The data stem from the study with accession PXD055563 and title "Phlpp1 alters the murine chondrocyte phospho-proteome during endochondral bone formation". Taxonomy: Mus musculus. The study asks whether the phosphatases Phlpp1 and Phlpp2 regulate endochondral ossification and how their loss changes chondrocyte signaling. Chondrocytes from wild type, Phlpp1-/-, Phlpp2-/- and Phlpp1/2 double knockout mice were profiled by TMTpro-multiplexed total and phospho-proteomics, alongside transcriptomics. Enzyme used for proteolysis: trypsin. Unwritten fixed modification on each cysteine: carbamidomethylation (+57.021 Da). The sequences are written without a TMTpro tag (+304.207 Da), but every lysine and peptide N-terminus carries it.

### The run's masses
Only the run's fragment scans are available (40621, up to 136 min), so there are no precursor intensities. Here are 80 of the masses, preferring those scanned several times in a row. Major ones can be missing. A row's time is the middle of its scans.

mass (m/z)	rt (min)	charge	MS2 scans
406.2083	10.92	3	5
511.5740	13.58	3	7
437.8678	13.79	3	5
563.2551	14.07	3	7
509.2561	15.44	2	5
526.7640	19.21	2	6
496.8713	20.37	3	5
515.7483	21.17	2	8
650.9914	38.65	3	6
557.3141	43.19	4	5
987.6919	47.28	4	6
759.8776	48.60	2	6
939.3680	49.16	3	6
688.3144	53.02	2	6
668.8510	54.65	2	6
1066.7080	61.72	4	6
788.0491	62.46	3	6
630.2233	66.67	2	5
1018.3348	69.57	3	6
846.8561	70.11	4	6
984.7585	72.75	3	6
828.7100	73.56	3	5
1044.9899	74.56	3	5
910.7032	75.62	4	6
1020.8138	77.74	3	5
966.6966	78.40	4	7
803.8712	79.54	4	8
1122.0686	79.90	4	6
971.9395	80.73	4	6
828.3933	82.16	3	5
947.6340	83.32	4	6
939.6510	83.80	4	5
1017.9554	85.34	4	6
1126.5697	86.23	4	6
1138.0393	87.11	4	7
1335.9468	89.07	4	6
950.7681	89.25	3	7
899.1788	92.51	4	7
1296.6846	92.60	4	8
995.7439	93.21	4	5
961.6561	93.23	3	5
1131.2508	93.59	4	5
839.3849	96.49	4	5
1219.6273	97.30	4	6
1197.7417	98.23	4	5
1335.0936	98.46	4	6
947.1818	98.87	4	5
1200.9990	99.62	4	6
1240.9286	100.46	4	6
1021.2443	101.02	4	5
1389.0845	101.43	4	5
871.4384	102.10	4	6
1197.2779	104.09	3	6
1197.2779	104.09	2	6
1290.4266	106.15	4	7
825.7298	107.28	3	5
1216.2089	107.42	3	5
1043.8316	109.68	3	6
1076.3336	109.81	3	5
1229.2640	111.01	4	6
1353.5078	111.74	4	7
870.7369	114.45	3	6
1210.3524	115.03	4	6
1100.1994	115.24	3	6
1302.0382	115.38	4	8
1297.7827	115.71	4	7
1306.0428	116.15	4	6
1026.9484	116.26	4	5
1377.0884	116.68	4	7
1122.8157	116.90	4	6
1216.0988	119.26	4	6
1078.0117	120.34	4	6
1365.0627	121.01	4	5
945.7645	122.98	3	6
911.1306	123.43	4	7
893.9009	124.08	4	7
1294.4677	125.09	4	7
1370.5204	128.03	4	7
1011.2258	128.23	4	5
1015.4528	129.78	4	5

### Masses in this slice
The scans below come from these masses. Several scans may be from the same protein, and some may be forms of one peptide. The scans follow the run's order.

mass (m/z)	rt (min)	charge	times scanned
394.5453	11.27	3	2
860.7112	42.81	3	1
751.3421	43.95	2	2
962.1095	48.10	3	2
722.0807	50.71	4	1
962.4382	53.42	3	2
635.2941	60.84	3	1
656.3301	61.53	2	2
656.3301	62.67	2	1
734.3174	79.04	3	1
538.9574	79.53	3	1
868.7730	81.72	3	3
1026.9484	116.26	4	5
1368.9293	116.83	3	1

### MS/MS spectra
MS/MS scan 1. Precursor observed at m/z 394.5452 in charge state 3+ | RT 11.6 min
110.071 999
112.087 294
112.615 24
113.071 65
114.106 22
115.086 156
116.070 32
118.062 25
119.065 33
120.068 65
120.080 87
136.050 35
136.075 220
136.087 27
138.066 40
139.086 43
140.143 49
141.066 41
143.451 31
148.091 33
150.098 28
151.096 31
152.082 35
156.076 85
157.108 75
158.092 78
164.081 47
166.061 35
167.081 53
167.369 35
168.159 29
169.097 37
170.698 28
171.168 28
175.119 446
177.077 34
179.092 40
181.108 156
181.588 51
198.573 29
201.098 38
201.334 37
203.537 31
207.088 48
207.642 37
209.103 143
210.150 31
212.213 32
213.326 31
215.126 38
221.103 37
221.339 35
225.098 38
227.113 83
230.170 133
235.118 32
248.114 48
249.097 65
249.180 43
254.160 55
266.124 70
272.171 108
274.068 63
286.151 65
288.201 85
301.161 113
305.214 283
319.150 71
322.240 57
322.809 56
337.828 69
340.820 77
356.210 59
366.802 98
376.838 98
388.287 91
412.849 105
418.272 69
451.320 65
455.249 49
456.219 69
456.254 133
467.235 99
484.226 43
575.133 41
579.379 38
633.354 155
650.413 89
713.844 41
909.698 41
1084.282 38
Peak assignments: -
Likeliest peptide: no reliable match

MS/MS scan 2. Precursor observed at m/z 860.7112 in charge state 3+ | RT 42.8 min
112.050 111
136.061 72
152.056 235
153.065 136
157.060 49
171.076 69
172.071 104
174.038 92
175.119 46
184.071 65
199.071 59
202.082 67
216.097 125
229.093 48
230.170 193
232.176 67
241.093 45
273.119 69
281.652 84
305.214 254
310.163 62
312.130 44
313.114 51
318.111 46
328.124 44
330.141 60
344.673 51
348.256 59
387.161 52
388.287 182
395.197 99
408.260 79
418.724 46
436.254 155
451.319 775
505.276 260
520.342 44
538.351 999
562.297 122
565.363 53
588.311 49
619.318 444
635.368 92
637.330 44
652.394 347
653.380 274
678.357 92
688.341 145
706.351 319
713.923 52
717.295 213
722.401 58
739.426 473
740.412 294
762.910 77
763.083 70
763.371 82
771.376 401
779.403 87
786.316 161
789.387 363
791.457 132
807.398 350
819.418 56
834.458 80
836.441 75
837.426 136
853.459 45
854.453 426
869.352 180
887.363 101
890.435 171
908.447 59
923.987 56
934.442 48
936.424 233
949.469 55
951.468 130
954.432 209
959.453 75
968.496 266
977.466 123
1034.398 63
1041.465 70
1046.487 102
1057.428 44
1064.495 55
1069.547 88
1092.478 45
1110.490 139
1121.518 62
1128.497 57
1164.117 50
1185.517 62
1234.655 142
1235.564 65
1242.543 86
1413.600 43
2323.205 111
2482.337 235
Peak assignments: 451.32 [y1]; 538.35 [y2]; 653.38 [y3]; 740.41 [y4]; 854.45 [y5]; 968.50 [y6]; 1069.55 [y7]; 436.25 [b1]; 637.33 [b4]; 520.34 [y2-H2O]; 635.37 [y3-H2O]; 722.40 [y4-H2O]; 836.44 [y5-H2O]; 837.43 [y5-NH3]; 418.72 [y5-H2O^2]; 951.47 [y6-NH3]; 505.28 [b2-H2O]; 562.30 [b3-H2O]; 619.32 [b4-H2O]; 706.35 [b5-H3PO4]; 786.32 [b5-H2O]; 807.40 [b6-H3PO4]; 887.36 [b6-H2O]; 954.43 [b7-H3PO4]; 1034.40 [b7-H2O]; 1041.47 [b8-H3PO4]; 1128.50 [b9-H3PO4]; 1185.52 [b10-H3PO4]; 1242.54 [b11-H3PO4]; 1413.60 [b13-H3PO4]; 408.26 [a1]; 172.07 [internal GN]; 184.07 [internal NS-H2O]; 202.08 [internal NS]; 216.10 [internal NT]; 229.09 [internal NN]; 273.12 [internal GNT]; 312.13 [internal NTN-H2O]; 330.14 [internal NTN]; 387.16 [internal GNTN]; 305.21 [tag ion]
Likeliest peptide: MSGGS[+79.9663]TM[+15.9949]SSGGGNTNNSN[+0.9840]SK (medium, 70%) / MSGGS[+79.9663]TM[+15.9949]SSGGGNTNN[+0.9840]SNSK (very low, 20%)

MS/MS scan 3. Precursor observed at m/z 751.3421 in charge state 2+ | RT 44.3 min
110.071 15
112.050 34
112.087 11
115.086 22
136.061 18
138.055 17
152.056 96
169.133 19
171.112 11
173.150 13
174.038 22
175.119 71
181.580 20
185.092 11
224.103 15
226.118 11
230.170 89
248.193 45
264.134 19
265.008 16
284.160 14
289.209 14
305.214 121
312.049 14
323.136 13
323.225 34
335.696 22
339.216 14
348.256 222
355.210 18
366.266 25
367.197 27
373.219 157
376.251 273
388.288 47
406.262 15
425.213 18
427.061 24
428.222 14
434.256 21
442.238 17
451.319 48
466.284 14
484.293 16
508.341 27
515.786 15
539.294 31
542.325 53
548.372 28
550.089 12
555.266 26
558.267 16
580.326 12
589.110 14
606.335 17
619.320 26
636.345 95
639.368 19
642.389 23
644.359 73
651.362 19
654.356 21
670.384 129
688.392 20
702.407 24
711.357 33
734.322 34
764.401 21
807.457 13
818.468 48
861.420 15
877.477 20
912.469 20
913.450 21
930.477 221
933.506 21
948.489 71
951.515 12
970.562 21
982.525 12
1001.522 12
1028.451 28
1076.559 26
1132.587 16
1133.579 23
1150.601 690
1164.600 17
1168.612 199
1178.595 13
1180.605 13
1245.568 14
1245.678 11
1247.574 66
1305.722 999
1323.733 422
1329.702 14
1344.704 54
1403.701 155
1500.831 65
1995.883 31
Peak assignments: 175.12 [y1]; 373.22 [y3]; 734.32 [y6]; 376.25 [b1]; 355.21 [y3-H2O]; 442.24 [y4-H3PO4]; 539.29 [y5-H3PO4]; 636.35 [y6-H3PO4]; 764.40 [y7-H3PO4]; 1028.45 [y9-H3PO4]; 542.33 [b3-H3PO4]; 670.38 [b4-H3PO4]; 348.26 [a1]; 112.09 [immonium R-NH3]; 305.21 [tag ion]
Likeliest peptide: APS[+79.9663]QPPS[+79.9663]PTR (fairly high, 95%)

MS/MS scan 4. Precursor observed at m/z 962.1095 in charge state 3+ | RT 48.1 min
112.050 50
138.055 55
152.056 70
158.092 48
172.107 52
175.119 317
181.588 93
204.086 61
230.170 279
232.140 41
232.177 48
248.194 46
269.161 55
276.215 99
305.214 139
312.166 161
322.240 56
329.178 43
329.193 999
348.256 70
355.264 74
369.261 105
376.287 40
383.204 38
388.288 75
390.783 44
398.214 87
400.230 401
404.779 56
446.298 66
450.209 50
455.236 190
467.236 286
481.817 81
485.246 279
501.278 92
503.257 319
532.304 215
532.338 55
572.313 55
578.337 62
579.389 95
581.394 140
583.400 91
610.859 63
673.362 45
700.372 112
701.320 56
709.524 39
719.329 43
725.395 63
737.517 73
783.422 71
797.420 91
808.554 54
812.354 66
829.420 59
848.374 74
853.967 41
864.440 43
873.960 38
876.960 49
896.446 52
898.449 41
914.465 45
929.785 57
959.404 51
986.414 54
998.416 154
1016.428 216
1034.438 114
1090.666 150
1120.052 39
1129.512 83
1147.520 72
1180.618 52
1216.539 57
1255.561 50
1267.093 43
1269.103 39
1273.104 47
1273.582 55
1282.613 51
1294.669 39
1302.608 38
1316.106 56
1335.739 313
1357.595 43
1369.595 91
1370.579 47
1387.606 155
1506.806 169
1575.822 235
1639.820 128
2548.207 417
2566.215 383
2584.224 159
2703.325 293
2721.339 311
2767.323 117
Peak assignments: 175.12 [y1]; 232.14 [y2]; 329.19 [y3]; 503.26 [y5]; 719.33 [y7]; 848.37 [y8]; 1034.44 [y10]; 1147.52 [y11]; 737.52 [b1]; 369.26 [b1^2]; 808.55 [b2]; 404.78 [b2^2]; 578.34 [b5^2]; 700.37 [b7^2]; 158.09 [y1-NH3]; 312.17 [y3-NH3]; 398.21 [y4-H2O]; 485.25 [y5-H2O]; 701.32 [y7-H2O]; 959.40 [y9-H2O]; 1016.43 [y10-H2O]; 1129.51 [y11-H2O]; 1216.54 [y12-H3PO4]; 1387.61 [y14-H3PO4]; 1335.74 [b7-CH4SO]; 1506.81 [b9-CH4SO]; 1639.82 [b10-H3PO4]; 876.96 [b11-H3PO4^2]; 709.52 [a1]; 305.21 [tag ion]
Likeliest peptide: KAM[+15.9949]AEEDNGS[+79.9663]IGEETDSSPGR (fairly high, 90%)

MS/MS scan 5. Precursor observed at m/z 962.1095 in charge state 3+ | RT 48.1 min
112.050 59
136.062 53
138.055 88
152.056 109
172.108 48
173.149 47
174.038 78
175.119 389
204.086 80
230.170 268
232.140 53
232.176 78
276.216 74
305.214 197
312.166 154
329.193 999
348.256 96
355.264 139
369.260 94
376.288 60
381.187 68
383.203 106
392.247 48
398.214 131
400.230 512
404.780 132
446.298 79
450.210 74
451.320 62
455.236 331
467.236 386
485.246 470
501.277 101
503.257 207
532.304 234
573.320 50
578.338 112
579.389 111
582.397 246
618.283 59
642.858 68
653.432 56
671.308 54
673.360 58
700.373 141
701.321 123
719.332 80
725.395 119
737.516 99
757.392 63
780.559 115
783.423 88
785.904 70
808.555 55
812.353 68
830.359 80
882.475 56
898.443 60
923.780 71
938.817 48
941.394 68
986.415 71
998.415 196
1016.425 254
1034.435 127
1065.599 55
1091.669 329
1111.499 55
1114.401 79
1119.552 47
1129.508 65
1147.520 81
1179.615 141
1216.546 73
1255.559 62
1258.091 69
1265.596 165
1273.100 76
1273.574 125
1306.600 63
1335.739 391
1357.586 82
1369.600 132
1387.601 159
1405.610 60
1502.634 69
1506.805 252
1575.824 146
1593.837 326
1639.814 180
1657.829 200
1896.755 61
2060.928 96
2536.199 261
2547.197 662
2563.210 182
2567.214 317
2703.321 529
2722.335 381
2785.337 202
Peak assignments: 175.12 [y1]; 232.14 [y2]; 329.19 [y3]; 1114.40 [y10]; 737.52 [b1]; 369.26 [b1^2]; 808.56 [b2]; 404.78 [b2^2]; 578.34 [b5^2]; 642.86 [b6^2]; 700.37 [b7^2]; 757.39 [b8^2]; 785.90 [b9^2]; 1657.83 [b10]; 312.17 [y3-NH3]; 398.21 [y4-H3PO4]; 485.25 [y5-H3PO4]; 701.32 [y7-H3PO4]; 830.36 [y8-H3PO4]; 1016.43 [y10-H3PO4]; 1129.51 [y11-H3PO4]; 1216.55 [y12-H3PO4]; 1273.57 [y13-H3PO4]; 1387.60 [y14-H3PO4]; 1502.63 [y15-H3PO4]; 1091.67 [b5-CH4SO]; 1335.74 [b7-CH4SO]; 1506.81 [b9-CH4SO]; 1593.84 [b10-CH4SO]; 1639.81 [b10-H2O]; 780.56 [a2]; 305.21 [tag ion]
Likeliest peptide: KAM[+15.9949]AEEDNGSIGEETDSS[+79.9663]PGR (low, 50%) / KAM[+15.9949]AEEDNGSIGEET[+79.9663]DSSPGR (low, 45%)

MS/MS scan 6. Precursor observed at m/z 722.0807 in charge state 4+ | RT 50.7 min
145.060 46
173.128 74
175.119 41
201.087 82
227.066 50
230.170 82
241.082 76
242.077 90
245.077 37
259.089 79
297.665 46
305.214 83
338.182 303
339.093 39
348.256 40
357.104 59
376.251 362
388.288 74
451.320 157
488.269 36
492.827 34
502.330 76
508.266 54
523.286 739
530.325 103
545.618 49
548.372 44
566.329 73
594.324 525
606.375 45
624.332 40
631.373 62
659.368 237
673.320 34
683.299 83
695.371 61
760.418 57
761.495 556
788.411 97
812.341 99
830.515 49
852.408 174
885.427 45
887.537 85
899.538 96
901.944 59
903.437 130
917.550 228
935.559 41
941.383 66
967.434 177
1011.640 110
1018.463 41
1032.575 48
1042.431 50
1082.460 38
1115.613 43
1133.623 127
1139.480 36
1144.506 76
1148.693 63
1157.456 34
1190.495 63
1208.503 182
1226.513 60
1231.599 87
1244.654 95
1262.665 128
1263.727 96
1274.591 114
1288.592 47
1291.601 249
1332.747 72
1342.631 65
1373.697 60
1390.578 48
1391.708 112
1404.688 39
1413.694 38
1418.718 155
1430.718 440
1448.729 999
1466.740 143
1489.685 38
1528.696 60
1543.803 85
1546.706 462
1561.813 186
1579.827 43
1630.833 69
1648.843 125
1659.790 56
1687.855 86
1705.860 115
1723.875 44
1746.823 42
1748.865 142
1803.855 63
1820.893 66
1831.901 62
Peak assignments: 451.32 [y1]; 761.50 [y4]; 508.27 [y6^2]; 1231.60 [y8]; 1489.69 [y10]; 1546.71 [y11]; 1659.79 [y12]; 1746.82 [y13]; 1803.86 [y14]; 376.25 [b1]; 523.29 [b2]; 594.32 [b3]; 852.41 [b5]; 967.43 [b6]; 1082.46 [b7]; 1139.48 [b8]; 1226.51 [b9]; 830.52 [y5-H2O]; 917.55 [y6-H3PO4]; 1032.58 [y7-H3PO4]; 1133.62 [y8-H3PO4]; 1262.67 [y9-H3PO4]; 1342.63 [y9-H2O]; 1391.71 [y10-H3PO4]; 1448.73 [y11-H3PO4]; 1528.70 [y11-H2O]; 1561.81 [y12-H3PO4]; 1648.84 [y13-H3PO4]; 1705.86 [y14-H3PO4]; 1820.89 [y15-H3PO4]; 530.33 [b3-CH4SO]; 659.37 [b4-CH4SO]; 788.41 [b5-CH4SO]; 903.44 [b6-CH4SO]; 1018.46 [b7-CH4SO]; 1208.50 [b9-H2O]; 348.26 [a1]; 566.33 [a3]; 145.06 [internal GS]; 201.09 [internal AE]; 227.07 [internal ED-H2O]; 245.08 [internal ED]; 305.21 [tag ion]
Likeliest peptide: AM[+15.9949]AEEDN[+0.9840]GSIGEETDS[+79.9663]SPGRK (fairly high, 90%)

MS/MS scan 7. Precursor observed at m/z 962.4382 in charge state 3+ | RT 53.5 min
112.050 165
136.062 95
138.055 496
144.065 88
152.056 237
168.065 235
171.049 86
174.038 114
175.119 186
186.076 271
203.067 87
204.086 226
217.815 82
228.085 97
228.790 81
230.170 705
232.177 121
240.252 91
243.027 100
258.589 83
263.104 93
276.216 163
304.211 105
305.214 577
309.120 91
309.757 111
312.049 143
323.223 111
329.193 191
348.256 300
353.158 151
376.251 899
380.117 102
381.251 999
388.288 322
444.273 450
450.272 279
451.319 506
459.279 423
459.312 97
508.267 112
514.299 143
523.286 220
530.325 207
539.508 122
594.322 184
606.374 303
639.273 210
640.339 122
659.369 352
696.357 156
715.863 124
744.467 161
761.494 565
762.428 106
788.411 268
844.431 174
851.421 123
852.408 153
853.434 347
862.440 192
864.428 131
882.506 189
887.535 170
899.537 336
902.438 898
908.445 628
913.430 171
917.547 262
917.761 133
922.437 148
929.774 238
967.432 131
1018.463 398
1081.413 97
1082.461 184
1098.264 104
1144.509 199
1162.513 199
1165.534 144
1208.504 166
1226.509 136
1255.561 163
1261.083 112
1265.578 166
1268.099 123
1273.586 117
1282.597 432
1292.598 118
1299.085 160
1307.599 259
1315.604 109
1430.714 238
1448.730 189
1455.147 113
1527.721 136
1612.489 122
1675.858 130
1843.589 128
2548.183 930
The same neutral mass as scan 6, at another charge, but 3 min later. Shared peaks include that scan's b3, b5, b6, b7, b9, y1, y4 and y6^2.
Peak assignments: 451.32 [y1]; 304.21 [y2^2]; 761.49 [y4]; 381.25 [y4^2]; 508.27 [y6^2]; 376.25 [b1]; 523.29 [b2]; 594.32 [b3]; 852.41 [b5]; 967.43 [b6]; 1082.46 [b7]; 1226.51 [b9]; 744.47 [y4-NH3]; 917.55 [y6-H3PO4]; 459.28 [y6-H3PO4^2]; 696.36 [y10-H3PO4^2]; 1448.73 [y11-H3PO4]; 853.43 [y14-H3PO4^2]; 530.33 [b3-CH4SO]; 659.37 [b4-CH4SO]; 788.41 [b5-CH4SO]; 1018.46 [b7-CH4SO]; 1162.51 [b9-CH4SO]; 1208.50 [b9-H2O]; 348.26 [a1]; 929.77 [p-H3PO4^3]; 305.21 [tag ion]
Likeliest peptide: AM[+15.9949]AEEDN[+0.9840]GSIGEETDS[+79.9663]SPGRK (fairly high, 90%)

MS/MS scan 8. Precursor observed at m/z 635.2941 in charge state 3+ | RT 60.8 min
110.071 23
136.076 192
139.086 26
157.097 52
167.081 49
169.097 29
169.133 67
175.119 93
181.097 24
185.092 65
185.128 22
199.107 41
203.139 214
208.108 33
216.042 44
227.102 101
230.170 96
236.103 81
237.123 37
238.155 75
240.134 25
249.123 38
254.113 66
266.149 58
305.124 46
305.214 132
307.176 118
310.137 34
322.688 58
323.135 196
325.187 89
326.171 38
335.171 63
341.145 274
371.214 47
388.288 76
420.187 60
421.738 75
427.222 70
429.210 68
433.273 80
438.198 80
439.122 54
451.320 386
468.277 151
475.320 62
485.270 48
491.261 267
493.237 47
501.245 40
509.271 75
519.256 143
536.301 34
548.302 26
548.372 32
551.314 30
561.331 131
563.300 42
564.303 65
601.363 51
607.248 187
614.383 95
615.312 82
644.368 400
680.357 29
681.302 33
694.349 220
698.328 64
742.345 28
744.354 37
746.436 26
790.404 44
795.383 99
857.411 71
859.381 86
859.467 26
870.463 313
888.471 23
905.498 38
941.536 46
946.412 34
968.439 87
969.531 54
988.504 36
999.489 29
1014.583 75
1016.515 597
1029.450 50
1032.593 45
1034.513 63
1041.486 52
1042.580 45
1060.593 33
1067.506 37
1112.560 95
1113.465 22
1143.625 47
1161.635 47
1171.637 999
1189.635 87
Peak assignments: 451.32 [y1]; 694.35 [y2]; 857.41 [y3]; 429.21 [y3^2]; 468.28 [b1]; 615.31 [b2]; 744.35 [b3]; 859.38 [b4]; 946.41 [b5]; 551.31 [b2-CH4SO]; 680.36 [b3-CH4SO]; 795.38 [b4-CH4SO]; 1029.45 [b6-H2O]; 136.08 [immonium Y]; 216.04 [immonium Y(ph)]; 305.21 [tag ion]
Likeliest peptide: YM[+15.9949]EDSTYY[+79.9663]K (fairly high, 85%) / YM[+15.9949]EDSTY[+79.9663]YK (very low, 5%)

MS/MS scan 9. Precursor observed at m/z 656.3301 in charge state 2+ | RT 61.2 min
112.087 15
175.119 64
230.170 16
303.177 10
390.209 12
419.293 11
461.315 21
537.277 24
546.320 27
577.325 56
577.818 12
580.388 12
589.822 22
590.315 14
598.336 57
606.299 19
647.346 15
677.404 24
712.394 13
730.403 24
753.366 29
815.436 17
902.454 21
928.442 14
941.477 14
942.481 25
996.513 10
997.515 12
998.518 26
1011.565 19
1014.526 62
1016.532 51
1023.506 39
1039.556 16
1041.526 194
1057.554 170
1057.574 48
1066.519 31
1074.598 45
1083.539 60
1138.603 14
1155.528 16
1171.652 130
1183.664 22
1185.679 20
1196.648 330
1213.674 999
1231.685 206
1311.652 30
Peak assignments: 175.12 [y1]; 303.18 [y2]; 390.21 [y3]; 537.28 [y4]; 461.32 [b1]; 606.30 [y5-H3PO4]; 753.37 [y6-H3PO4]; 677.40 [b3-H3PO4]; 1039.56 [b6-H3PO4]; 580.39 [a2]; 1311.65 [p]; 112.09 [immonium R-NH3]
Likeliest peptide: RFS[+79.9663]FSQR (fairly high, 90%)

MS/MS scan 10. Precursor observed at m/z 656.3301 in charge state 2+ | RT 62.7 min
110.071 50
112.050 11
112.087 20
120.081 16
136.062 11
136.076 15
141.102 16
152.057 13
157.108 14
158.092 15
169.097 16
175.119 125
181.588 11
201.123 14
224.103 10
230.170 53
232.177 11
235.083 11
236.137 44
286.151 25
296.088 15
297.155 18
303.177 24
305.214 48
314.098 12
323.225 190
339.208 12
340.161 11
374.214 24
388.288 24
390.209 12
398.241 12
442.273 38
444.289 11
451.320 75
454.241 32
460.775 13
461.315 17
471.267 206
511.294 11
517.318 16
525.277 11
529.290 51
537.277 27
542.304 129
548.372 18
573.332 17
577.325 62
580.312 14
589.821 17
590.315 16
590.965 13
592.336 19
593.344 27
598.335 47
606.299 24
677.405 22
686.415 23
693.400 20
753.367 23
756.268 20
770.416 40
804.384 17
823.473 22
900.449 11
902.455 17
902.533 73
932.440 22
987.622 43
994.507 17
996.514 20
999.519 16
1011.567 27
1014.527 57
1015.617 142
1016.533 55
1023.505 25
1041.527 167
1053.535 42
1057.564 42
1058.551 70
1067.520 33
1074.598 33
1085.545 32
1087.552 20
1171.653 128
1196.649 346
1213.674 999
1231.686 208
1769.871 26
The same precursor as scan 9, but 2 min later. The peaks in common include that scan's b1, y1, y2, y3 and y4.
Peak assignments: 175.12 [y1]; 303.18 [y2]; 390.21 [y3]; 537.28 [y4]; 461.32 [b1]; 157.11 [y1-H2O]; 158.09 [y1-NH3]; 286.15 [y2-NH3]; 606.30 [y5-H3PO4]; 753.37 [y6-H3PO4]; 677.41 [b3-H3PO4]; 112.09 [immonium R-NH3]; 120.08 [immonium F]; 305.21 [tag ion]
Likeliest peptide: RFS[+79.9663]FSQR (fairly high, 90%)

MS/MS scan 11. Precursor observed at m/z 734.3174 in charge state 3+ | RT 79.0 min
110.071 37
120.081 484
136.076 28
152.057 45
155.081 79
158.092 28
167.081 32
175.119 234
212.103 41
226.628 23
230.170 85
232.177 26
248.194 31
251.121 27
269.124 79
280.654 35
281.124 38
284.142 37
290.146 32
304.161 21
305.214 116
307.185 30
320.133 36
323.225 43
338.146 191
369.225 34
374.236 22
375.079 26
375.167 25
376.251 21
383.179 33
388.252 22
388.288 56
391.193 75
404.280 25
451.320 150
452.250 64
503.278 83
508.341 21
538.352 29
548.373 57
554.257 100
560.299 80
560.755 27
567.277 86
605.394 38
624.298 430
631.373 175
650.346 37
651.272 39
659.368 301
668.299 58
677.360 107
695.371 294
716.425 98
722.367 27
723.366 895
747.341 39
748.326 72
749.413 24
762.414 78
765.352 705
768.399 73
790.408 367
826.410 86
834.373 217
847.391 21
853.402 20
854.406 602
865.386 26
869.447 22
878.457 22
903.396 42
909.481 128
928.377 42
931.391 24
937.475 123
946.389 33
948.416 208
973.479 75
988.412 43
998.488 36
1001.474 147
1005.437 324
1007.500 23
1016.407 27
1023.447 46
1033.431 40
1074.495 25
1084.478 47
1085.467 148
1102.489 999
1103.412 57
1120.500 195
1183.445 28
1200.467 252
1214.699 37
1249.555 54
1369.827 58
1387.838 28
Peak assignments: 175.12 [y1]; 290.15 [y2]; 391.19 [y3]; 554.26 [y4]; 668.30 [y5]; 765.35 [y6]; 383.18 [y6^2]; 1103.41 [y9]; 1200.47 [y10]; 452.25 [b1]; 567.28 [b2]; 624.30 [b3]; 723.37 [b4]; 854.41 [b5]; 1001.47 [b6]; 158.09 [y1-NH3]; 651.27 [y5-NH3]; 747.34 [y6-H2O]; 748.33 [y6-NH3]; 834.37 [y7-H3PO4]; 948.42 [y8-H3PO4]; 1005.44 [y9-H3PO4]; 1102.49 [y10-H3PO4]; 1183.45 [y10-NH3]; 1249.56 [y11-H3PO4]; 503.28 [b2-CH4SO]; 560.30 [b3-CH4SO]; 659.37 [b4-CH4SO]; 790.41 [b5-CH4SO]; 937.48 [b6-CH4SO]; 695.37 [a4]; 826.41 [a5]; 973.48 [a6]; 155.08 [internal PG]; 212.10 [internal PN]; 269.12 [internal PGN]; 375.17 [internal PNY]; 120.08 [immonium F]; 136.08 [immonium Y]; 305.21 [tag ion]
Likeliest peptide: M[+15.9949]N[+0.9840]GVMFPGNS[+79.9663]PNYTDR (fairly high, 90%)

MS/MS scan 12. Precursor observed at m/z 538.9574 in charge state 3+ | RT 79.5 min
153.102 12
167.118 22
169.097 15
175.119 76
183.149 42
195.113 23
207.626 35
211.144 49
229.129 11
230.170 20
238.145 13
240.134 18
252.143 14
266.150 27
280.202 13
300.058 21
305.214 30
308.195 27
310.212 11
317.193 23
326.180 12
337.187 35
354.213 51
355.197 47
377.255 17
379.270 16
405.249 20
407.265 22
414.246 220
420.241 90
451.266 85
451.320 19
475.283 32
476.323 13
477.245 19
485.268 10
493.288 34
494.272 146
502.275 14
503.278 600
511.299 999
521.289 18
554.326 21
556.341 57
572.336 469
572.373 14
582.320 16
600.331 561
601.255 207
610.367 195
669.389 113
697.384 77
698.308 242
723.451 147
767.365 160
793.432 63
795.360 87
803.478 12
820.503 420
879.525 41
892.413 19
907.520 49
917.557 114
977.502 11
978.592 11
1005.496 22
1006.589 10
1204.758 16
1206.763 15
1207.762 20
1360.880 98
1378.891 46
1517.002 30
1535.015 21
Peak assignments: 175.12 [y1]; 317.19 [y3]; 414.25 [y4]; 207.63 [y4^2]; 511.30 [y5]; 610.37 [y6]; 723.45 [y7]; 820.50 [y8]; 917.56 [y9]; 420.24 [b1]; 601.26 [b2]; 698.31 [b3]; 795.36 [b4]; 892.41 [b5]; 1005.50 [b6]; 229.13 [y2-NH3]; 494.27 [y5-NH3]; 803.48 [y8-NH3]; 503.28 [b2-H3PO4]; 600.33 [b3-H3PO4]; 697.38 [b4-H3PO4]; 907.52 [b6-H3PO4]; 1006.59 [b7-H3PO4]; 767.37 [a4]; 977.50 [a6]; 167.12 [internal PP-CO]; 169.10 [internal PA]; 183.15 [internal PL-CO]; 195.11 [internal PP]; 211.14 [internal PL]; 240.13 [internal PAA]; 266.15 [internal PPA]; 308.20 [internal PPL]; 310.21 [internal PLV]; 337.19 [internal PPAA]; 405.25 [internal PPPL]; 407.27 [internal PPLV]; 305.21 [tag ion]
Likeliest peptide: DT[+79.9663]PPPLVPPAAR (high, 99%)

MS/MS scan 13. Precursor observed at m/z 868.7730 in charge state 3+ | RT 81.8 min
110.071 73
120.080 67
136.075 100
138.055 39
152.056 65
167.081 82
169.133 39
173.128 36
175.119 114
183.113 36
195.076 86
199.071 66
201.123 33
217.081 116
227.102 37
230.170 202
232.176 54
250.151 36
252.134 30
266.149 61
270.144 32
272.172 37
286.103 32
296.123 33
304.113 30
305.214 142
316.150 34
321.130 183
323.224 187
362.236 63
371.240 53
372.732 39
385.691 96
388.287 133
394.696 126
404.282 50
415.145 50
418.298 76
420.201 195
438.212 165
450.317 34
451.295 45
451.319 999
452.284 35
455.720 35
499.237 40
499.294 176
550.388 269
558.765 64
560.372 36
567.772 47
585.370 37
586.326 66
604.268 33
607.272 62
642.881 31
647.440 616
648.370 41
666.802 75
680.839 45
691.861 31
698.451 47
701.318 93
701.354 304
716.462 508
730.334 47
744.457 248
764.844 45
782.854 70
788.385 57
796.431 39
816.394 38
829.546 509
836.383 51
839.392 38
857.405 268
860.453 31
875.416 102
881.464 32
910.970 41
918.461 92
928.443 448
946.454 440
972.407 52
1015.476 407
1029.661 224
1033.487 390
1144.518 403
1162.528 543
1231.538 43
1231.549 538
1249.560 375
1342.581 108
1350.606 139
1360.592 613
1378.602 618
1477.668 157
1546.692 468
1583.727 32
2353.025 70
Peak assignments: 451.32 [y1]; 550.39 [y2]; 647.44 [y3]; 362.24 [b1]; 499.29 [b2]; 250.15 [b2^2]; 586.33 [b3]; 701.35 [b4]; 788.39 [b5]; 394.70 [b5^2]; 875.42 [b6]; 438.21 [b6^2]; 946.45 [b7]; 1033.49 [b8]; 1162.53 [b9]; 1249.56 [b10]; 1378.60 [b11]; 1477.67 [b12]; 782.85 [b13^2]; 839.39 [b14^2]; 716.46 [y4-H3PO4]; 796.43 [y4-H2O]; 829.55 [y5-H3PO4]; 1029.66 [y7-H3PO4]; 385.69 [b5-H2O^2]; 857.41 [b6-H2O]; 928.44 [b7-H2O]; 1015.48 [b8-H2O]; 1144.52 [b9-H2O]; 1231.55 [b10-H2O]; 1360.59 [b11-H2O]; 730.33 [b12-H2O^2]; 1546.69 [b13-H2O]; 918.46 [a7]; 1350.61 [a11]; 173.13 [internal SL-CO]; 183.11 [internal SL-H2O]; 199.07 [internal SE-H2O]; 201.12 [internal SL]; 217.08 [internal SE]; 286.10 [internal SES-H2O]; 304.11 [internal SES]; 316.15 [internal SEV]; 110.07 [immonium H]; 305.21 [tag ion]
Likeliest peptide: GHSDSSASESEVSLLS[+79.9663]PVK (high, 99%)

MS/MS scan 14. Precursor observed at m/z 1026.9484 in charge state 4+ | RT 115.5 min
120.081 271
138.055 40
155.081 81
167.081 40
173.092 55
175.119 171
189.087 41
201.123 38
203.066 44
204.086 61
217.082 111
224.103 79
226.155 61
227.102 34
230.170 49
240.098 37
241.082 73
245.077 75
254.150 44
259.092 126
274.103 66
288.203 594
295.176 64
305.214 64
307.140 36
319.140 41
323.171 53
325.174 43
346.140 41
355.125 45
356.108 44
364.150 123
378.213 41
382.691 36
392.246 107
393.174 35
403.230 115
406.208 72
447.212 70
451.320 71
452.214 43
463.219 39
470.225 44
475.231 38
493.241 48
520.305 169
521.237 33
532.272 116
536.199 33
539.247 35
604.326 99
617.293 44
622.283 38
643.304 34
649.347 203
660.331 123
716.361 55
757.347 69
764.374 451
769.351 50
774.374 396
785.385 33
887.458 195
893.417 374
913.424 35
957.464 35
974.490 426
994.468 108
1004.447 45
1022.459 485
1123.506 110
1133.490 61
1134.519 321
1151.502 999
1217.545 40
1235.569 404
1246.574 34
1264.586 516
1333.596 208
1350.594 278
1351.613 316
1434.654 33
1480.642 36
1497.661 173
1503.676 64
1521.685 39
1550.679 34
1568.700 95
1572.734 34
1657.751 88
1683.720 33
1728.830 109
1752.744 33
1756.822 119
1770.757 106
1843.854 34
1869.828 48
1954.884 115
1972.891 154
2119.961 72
Peak assignments: 175.12 [y1]; 288.20 [y2]; 403.23 [y3]; 532.27 [y4]; 660.33 [y5]; 774.37 [y6]; 887.46 [y7]; 974.49 [y8]; 1134.52 [y9]; 1235.57 [y10]; 1350.59 [y11]; 1497.66 [y12]; 1568.70 [y13]; 1683.72 [y14]; 1770.76 [y15]; 1869.83 [y16]; 392.25 [b1]; 520.31 [b2]; 649.35 [b3]; 764.37 [b4]; 893.42 [b5]; 1022.46 [b6]; 1151.50 [b7]; 1264.59 [b8]; 1351.61 [b9]; 643.30 [y5-NH3]; 757.35 [y6-NH3]; 957.46 [y8-NH3]; 1480.64 [y12-NH3]; 1550.68 [y13-H2O]; 1752.74 [y15-H2O]; 1004.45 [b6-H2O]; 1133.49 [b7-H2O]; 1246.57 [b8-H2O]; 1333.60 [b9-H2O]; 1434.65 [b10-H2O]; 1521.69 [b11-H3PO4]; 994.47 [a6]; 1123.51 [a7]; 155.08 [internal PG]; 189.09 [internal ST]; 201.12 [internal IS]; 203.07 [internal SD]; 217.08 [internal SE]; 241.08 [internal EE-H2O]; 245.08 [internal ED]; 254.15 [internal PGV]; 259.09 [internal EE]; 274.10 [internal SDA]; 346.14 [internal SEF-H2O]; 364.15 [internal SEF]; 463.22 [internal VSEF]; 470.23 [internal PGVSE]; 617.29 [internal PGVSEF]; 120.08 [immonium F]; 305.21 [tag ion]
Likeliest peptide: SQEDEEEISTS[+79.9663]PGVSEFVSDAFDTCSLNQEDLR (medium, 80%) / SQEDEEEISTSPGVS[+79.9663]EFVSDAFDTCSLNQEDLR (very low, 10%)

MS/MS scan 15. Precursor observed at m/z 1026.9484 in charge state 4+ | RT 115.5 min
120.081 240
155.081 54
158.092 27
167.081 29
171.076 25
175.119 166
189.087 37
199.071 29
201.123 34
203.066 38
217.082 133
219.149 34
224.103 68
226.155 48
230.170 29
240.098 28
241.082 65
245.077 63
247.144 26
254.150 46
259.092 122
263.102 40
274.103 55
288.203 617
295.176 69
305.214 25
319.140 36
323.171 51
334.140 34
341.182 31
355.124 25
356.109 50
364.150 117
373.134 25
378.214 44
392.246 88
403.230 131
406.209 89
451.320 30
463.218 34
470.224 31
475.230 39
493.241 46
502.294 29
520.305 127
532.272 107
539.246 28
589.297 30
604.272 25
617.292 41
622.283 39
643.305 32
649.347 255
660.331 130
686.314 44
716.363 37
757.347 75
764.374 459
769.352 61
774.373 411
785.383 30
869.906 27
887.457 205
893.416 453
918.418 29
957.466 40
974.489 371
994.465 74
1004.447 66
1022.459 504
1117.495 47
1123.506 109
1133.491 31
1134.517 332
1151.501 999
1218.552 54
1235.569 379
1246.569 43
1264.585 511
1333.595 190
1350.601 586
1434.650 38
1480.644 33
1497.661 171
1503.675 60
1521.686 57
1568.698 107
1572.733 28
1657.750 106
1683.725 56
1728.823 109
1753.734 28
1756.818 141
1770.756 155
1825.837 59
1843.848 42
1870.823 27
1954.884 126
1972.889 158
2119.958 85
Peak assignments: 175.12 [y1]; 288.20 [y2]; 403.23 [y3]; 532.27 [y4]; 660.33 [y5]; 774.37 [y6]; 887.46 [y7]; 974.49 [y8]; 1134.52 [y9]; 1235.57 [y10]; 1350.60 [y11]; 1497.66 [y12]; 1568.70 [y13]; 1683.73 [y14]; 1770.76 [y15]; 392.25 [b1]; 520.31 [b2]; 649.35 [b3]; 764.37 [b4]; 893.42 [b5]; 1022.46 [b6]; 1151.50 [b7]; 1264.59 [b8]; 158.09 [y1-NH3]; 643.31 [y5-NH3]; 757.35 [y6-NH3]; 957.47 [y8-NH3]; 1117.50 [y9-NH3]; 1218.55 [y10-NH3]; 1480.64 [y12-NH3]; 1753.73 [y15-NH3]; 502.29 [b2-H2O]; 1004.45 [b6-H2O]; 1133.49 [b7-H2O]; 1246.57 [b8-H2O]; 1333.60 [b9-H2O]; 1434.65 [b10-H2O]; 1521.69 [b11-H3PO4]; 994.47 [a6]; 1123.51 [a7]; 155.08 [internal PG]; 171.08 [internal ST-H2O]; 189.09 [internal ST]; 199.07 [internal SE-H2O]; 201.12 [internal IS]; 203.07 [internal SD]; 217.08 [internal SE]; 219.15 [internal FV-CO]; 241.08 [internal EE-H2O]; 245.08 [internal ED]; 247.14 [internal FV]; 254.15 [internal PGV]; 259.09 [internal EE]; 263.10 [internal FD]; 274.10 [internal SDA]; 334.14 [internal DAF]; 341.18 [internal PGVS]; 355.12 [internal QED-H2O]; 364.15 [internal SEF]; 373.13 [internal QED]; 463.22 [internal VSEF]; 470.22 [internal PGVSE]; 617.29 [internal PGVSEF]; 120.08 [immonium F]; 305.21 [tag ion]
Likeliest peptide: SQEDEEEISTS[+79.9663]PGVSEFVSDAFDTCSLNQEDLR (medium, 65%) / SQEDEEEIS[+79.9663]TSPGVSEFVSDAFDTCSLNQEDLR (very low, 20%) / SQEDEEEISTSPGVS[+79.9663]EFVSDAFDTCSLNQEDLR (very low, 10%) / SQEDEEEIST[+79.9663]SPGVSEFVSDAFDTCSLNQEDLR (very low, 10%)

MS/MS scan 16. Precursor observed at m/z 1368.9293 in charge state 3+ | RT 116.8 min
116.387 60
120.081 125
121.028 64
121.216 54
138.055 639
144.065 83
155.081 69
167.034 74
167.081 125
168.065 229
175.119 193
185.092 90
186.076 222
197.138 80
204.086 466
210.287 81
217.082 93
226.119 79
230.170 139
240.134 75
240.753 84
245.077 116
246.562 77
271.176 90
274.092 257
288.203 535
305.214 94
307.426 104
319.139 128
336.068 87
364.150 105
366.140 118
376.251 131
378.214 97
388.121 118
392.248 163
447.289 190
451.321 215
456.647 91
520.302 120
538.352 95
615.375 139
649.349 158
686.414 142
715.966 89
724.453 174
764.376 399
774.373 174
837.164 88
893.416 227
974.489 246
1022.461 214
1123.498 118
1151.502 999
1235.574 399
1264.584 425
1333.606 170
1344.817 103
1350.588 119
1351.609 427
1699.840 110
Peak assignments: 175.12 [y1]; 288.20 [y2]; 774.37 [y6]; 974.49 [y8]; 1235.57 [y10]; 1350.59 [y11]; 392.25 [b1]; 520.30 [b2]; 649.35 [b3]; 764.38 [b4]; 893.42 [b5]; 1022.46 [b6]; 1151.50 [b7]; 1264.58 [b8]; 1351.61 [b9]; 271.18 [y2-NH3]; 1333.61 [b9-H2O]; 155.08 [internal PG]; 217.08 [internal SE]; 245.08 [internal ED]; 364.15 [internal SEF]; 120.08 [immonium F]; 305.21 [tag ion]
Likeliest peptide: SQEDEEEISTS[+79.9663]PGVSEFVSDAFDTCSLNQEDLR (low, 60%) / SQEDEEEISTSPGVSEFVS[+79.9663]DAFDTCSLNQEDLR (very low, 10%) / SQEDEEEISTSPGVS[+79.9663]EFVSDAFDTCSLNQEDLR (very low, 10%)

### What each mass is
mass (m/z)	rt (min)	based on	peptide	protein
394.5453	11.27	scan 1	unassigned	-
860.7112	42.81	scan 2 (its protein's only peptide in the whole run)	MSGGS[+79.9663]TM[+15.9949]SSGGGNTNNSN[+0.9840]SK (uncertain)	Ldb1 (rests on one peptide)
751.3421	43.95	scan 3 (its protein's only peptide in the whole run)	APS[+79.9663]QPPS[+79.9663]PTR	Gemin5 (rests on one peptide)
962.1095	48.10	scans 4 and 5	KAM[+15.9949]AEEDNGS[+79.9663]IGEETDSSPGR	Stim1
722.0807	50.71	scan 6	AM[+15.9949]AEEDN[+0.9840]GSIGEETDS[+79.9663]SPGRK	Stim1
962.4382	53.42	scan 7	AM[+15.9949]AEEDN[+0.9840]GSIGEETDS[+79.9663]SPGRK	Stim1
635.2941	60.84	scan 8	YM[+15.9949]EDSTYY[+79.9663]K (site uncertain)	Ptk2
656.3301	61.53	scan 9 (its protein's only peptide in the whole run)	RFS[+79.9663]FSQR	Myo18a (rests on one peptide)
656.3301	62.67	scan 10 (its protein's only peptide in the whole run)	RFS[+79.9663]FSQR	Myo18a (rests on one peptide)
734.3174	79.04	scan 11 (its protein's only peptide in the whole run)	M[+15.9949]N[+0.9840]GVMFPGNS[+79.9663]PNYTDR	Ppp4r2 (rests on one peptide)
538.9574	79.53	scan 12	DT[+79.9663]PPPLVPPAAR	Wdr77
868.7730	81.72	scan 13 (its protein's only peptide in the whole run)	GHSDSSASESEVSLLS[+79.9663]PVK	Ppp4r2 (rests on one peptide)
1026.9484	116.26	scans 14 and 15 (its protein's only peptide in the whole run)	SQEDEEEISTS[+79.9663]PGVSEFVSDAFDTCSLNQEDLR (site uncertain)	Syap1 (rests on one peptide)
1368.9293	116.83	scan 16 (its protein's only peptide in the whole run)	SQEDEEEISTS[+79.9663]PGVSEFVSDAFDTCSLNQEDLR (site uncertain)	Syap1 (rests on one peptide)

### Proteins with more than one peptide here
- Scans 4, 5, 6 and 7: 2 peptides of Stromal interaction molecule 1 (Stim1, P70302). These scans cover residues 651-672 of its 685 residues.
- Scans 11 and 13: 2 peptides of Serine/threonine-protein phosphatase 4 regulatory subunit 2 (Ppp4r2, Q0VGB7). These scans cover residues 150-165 and 211-229 of its 417 residues.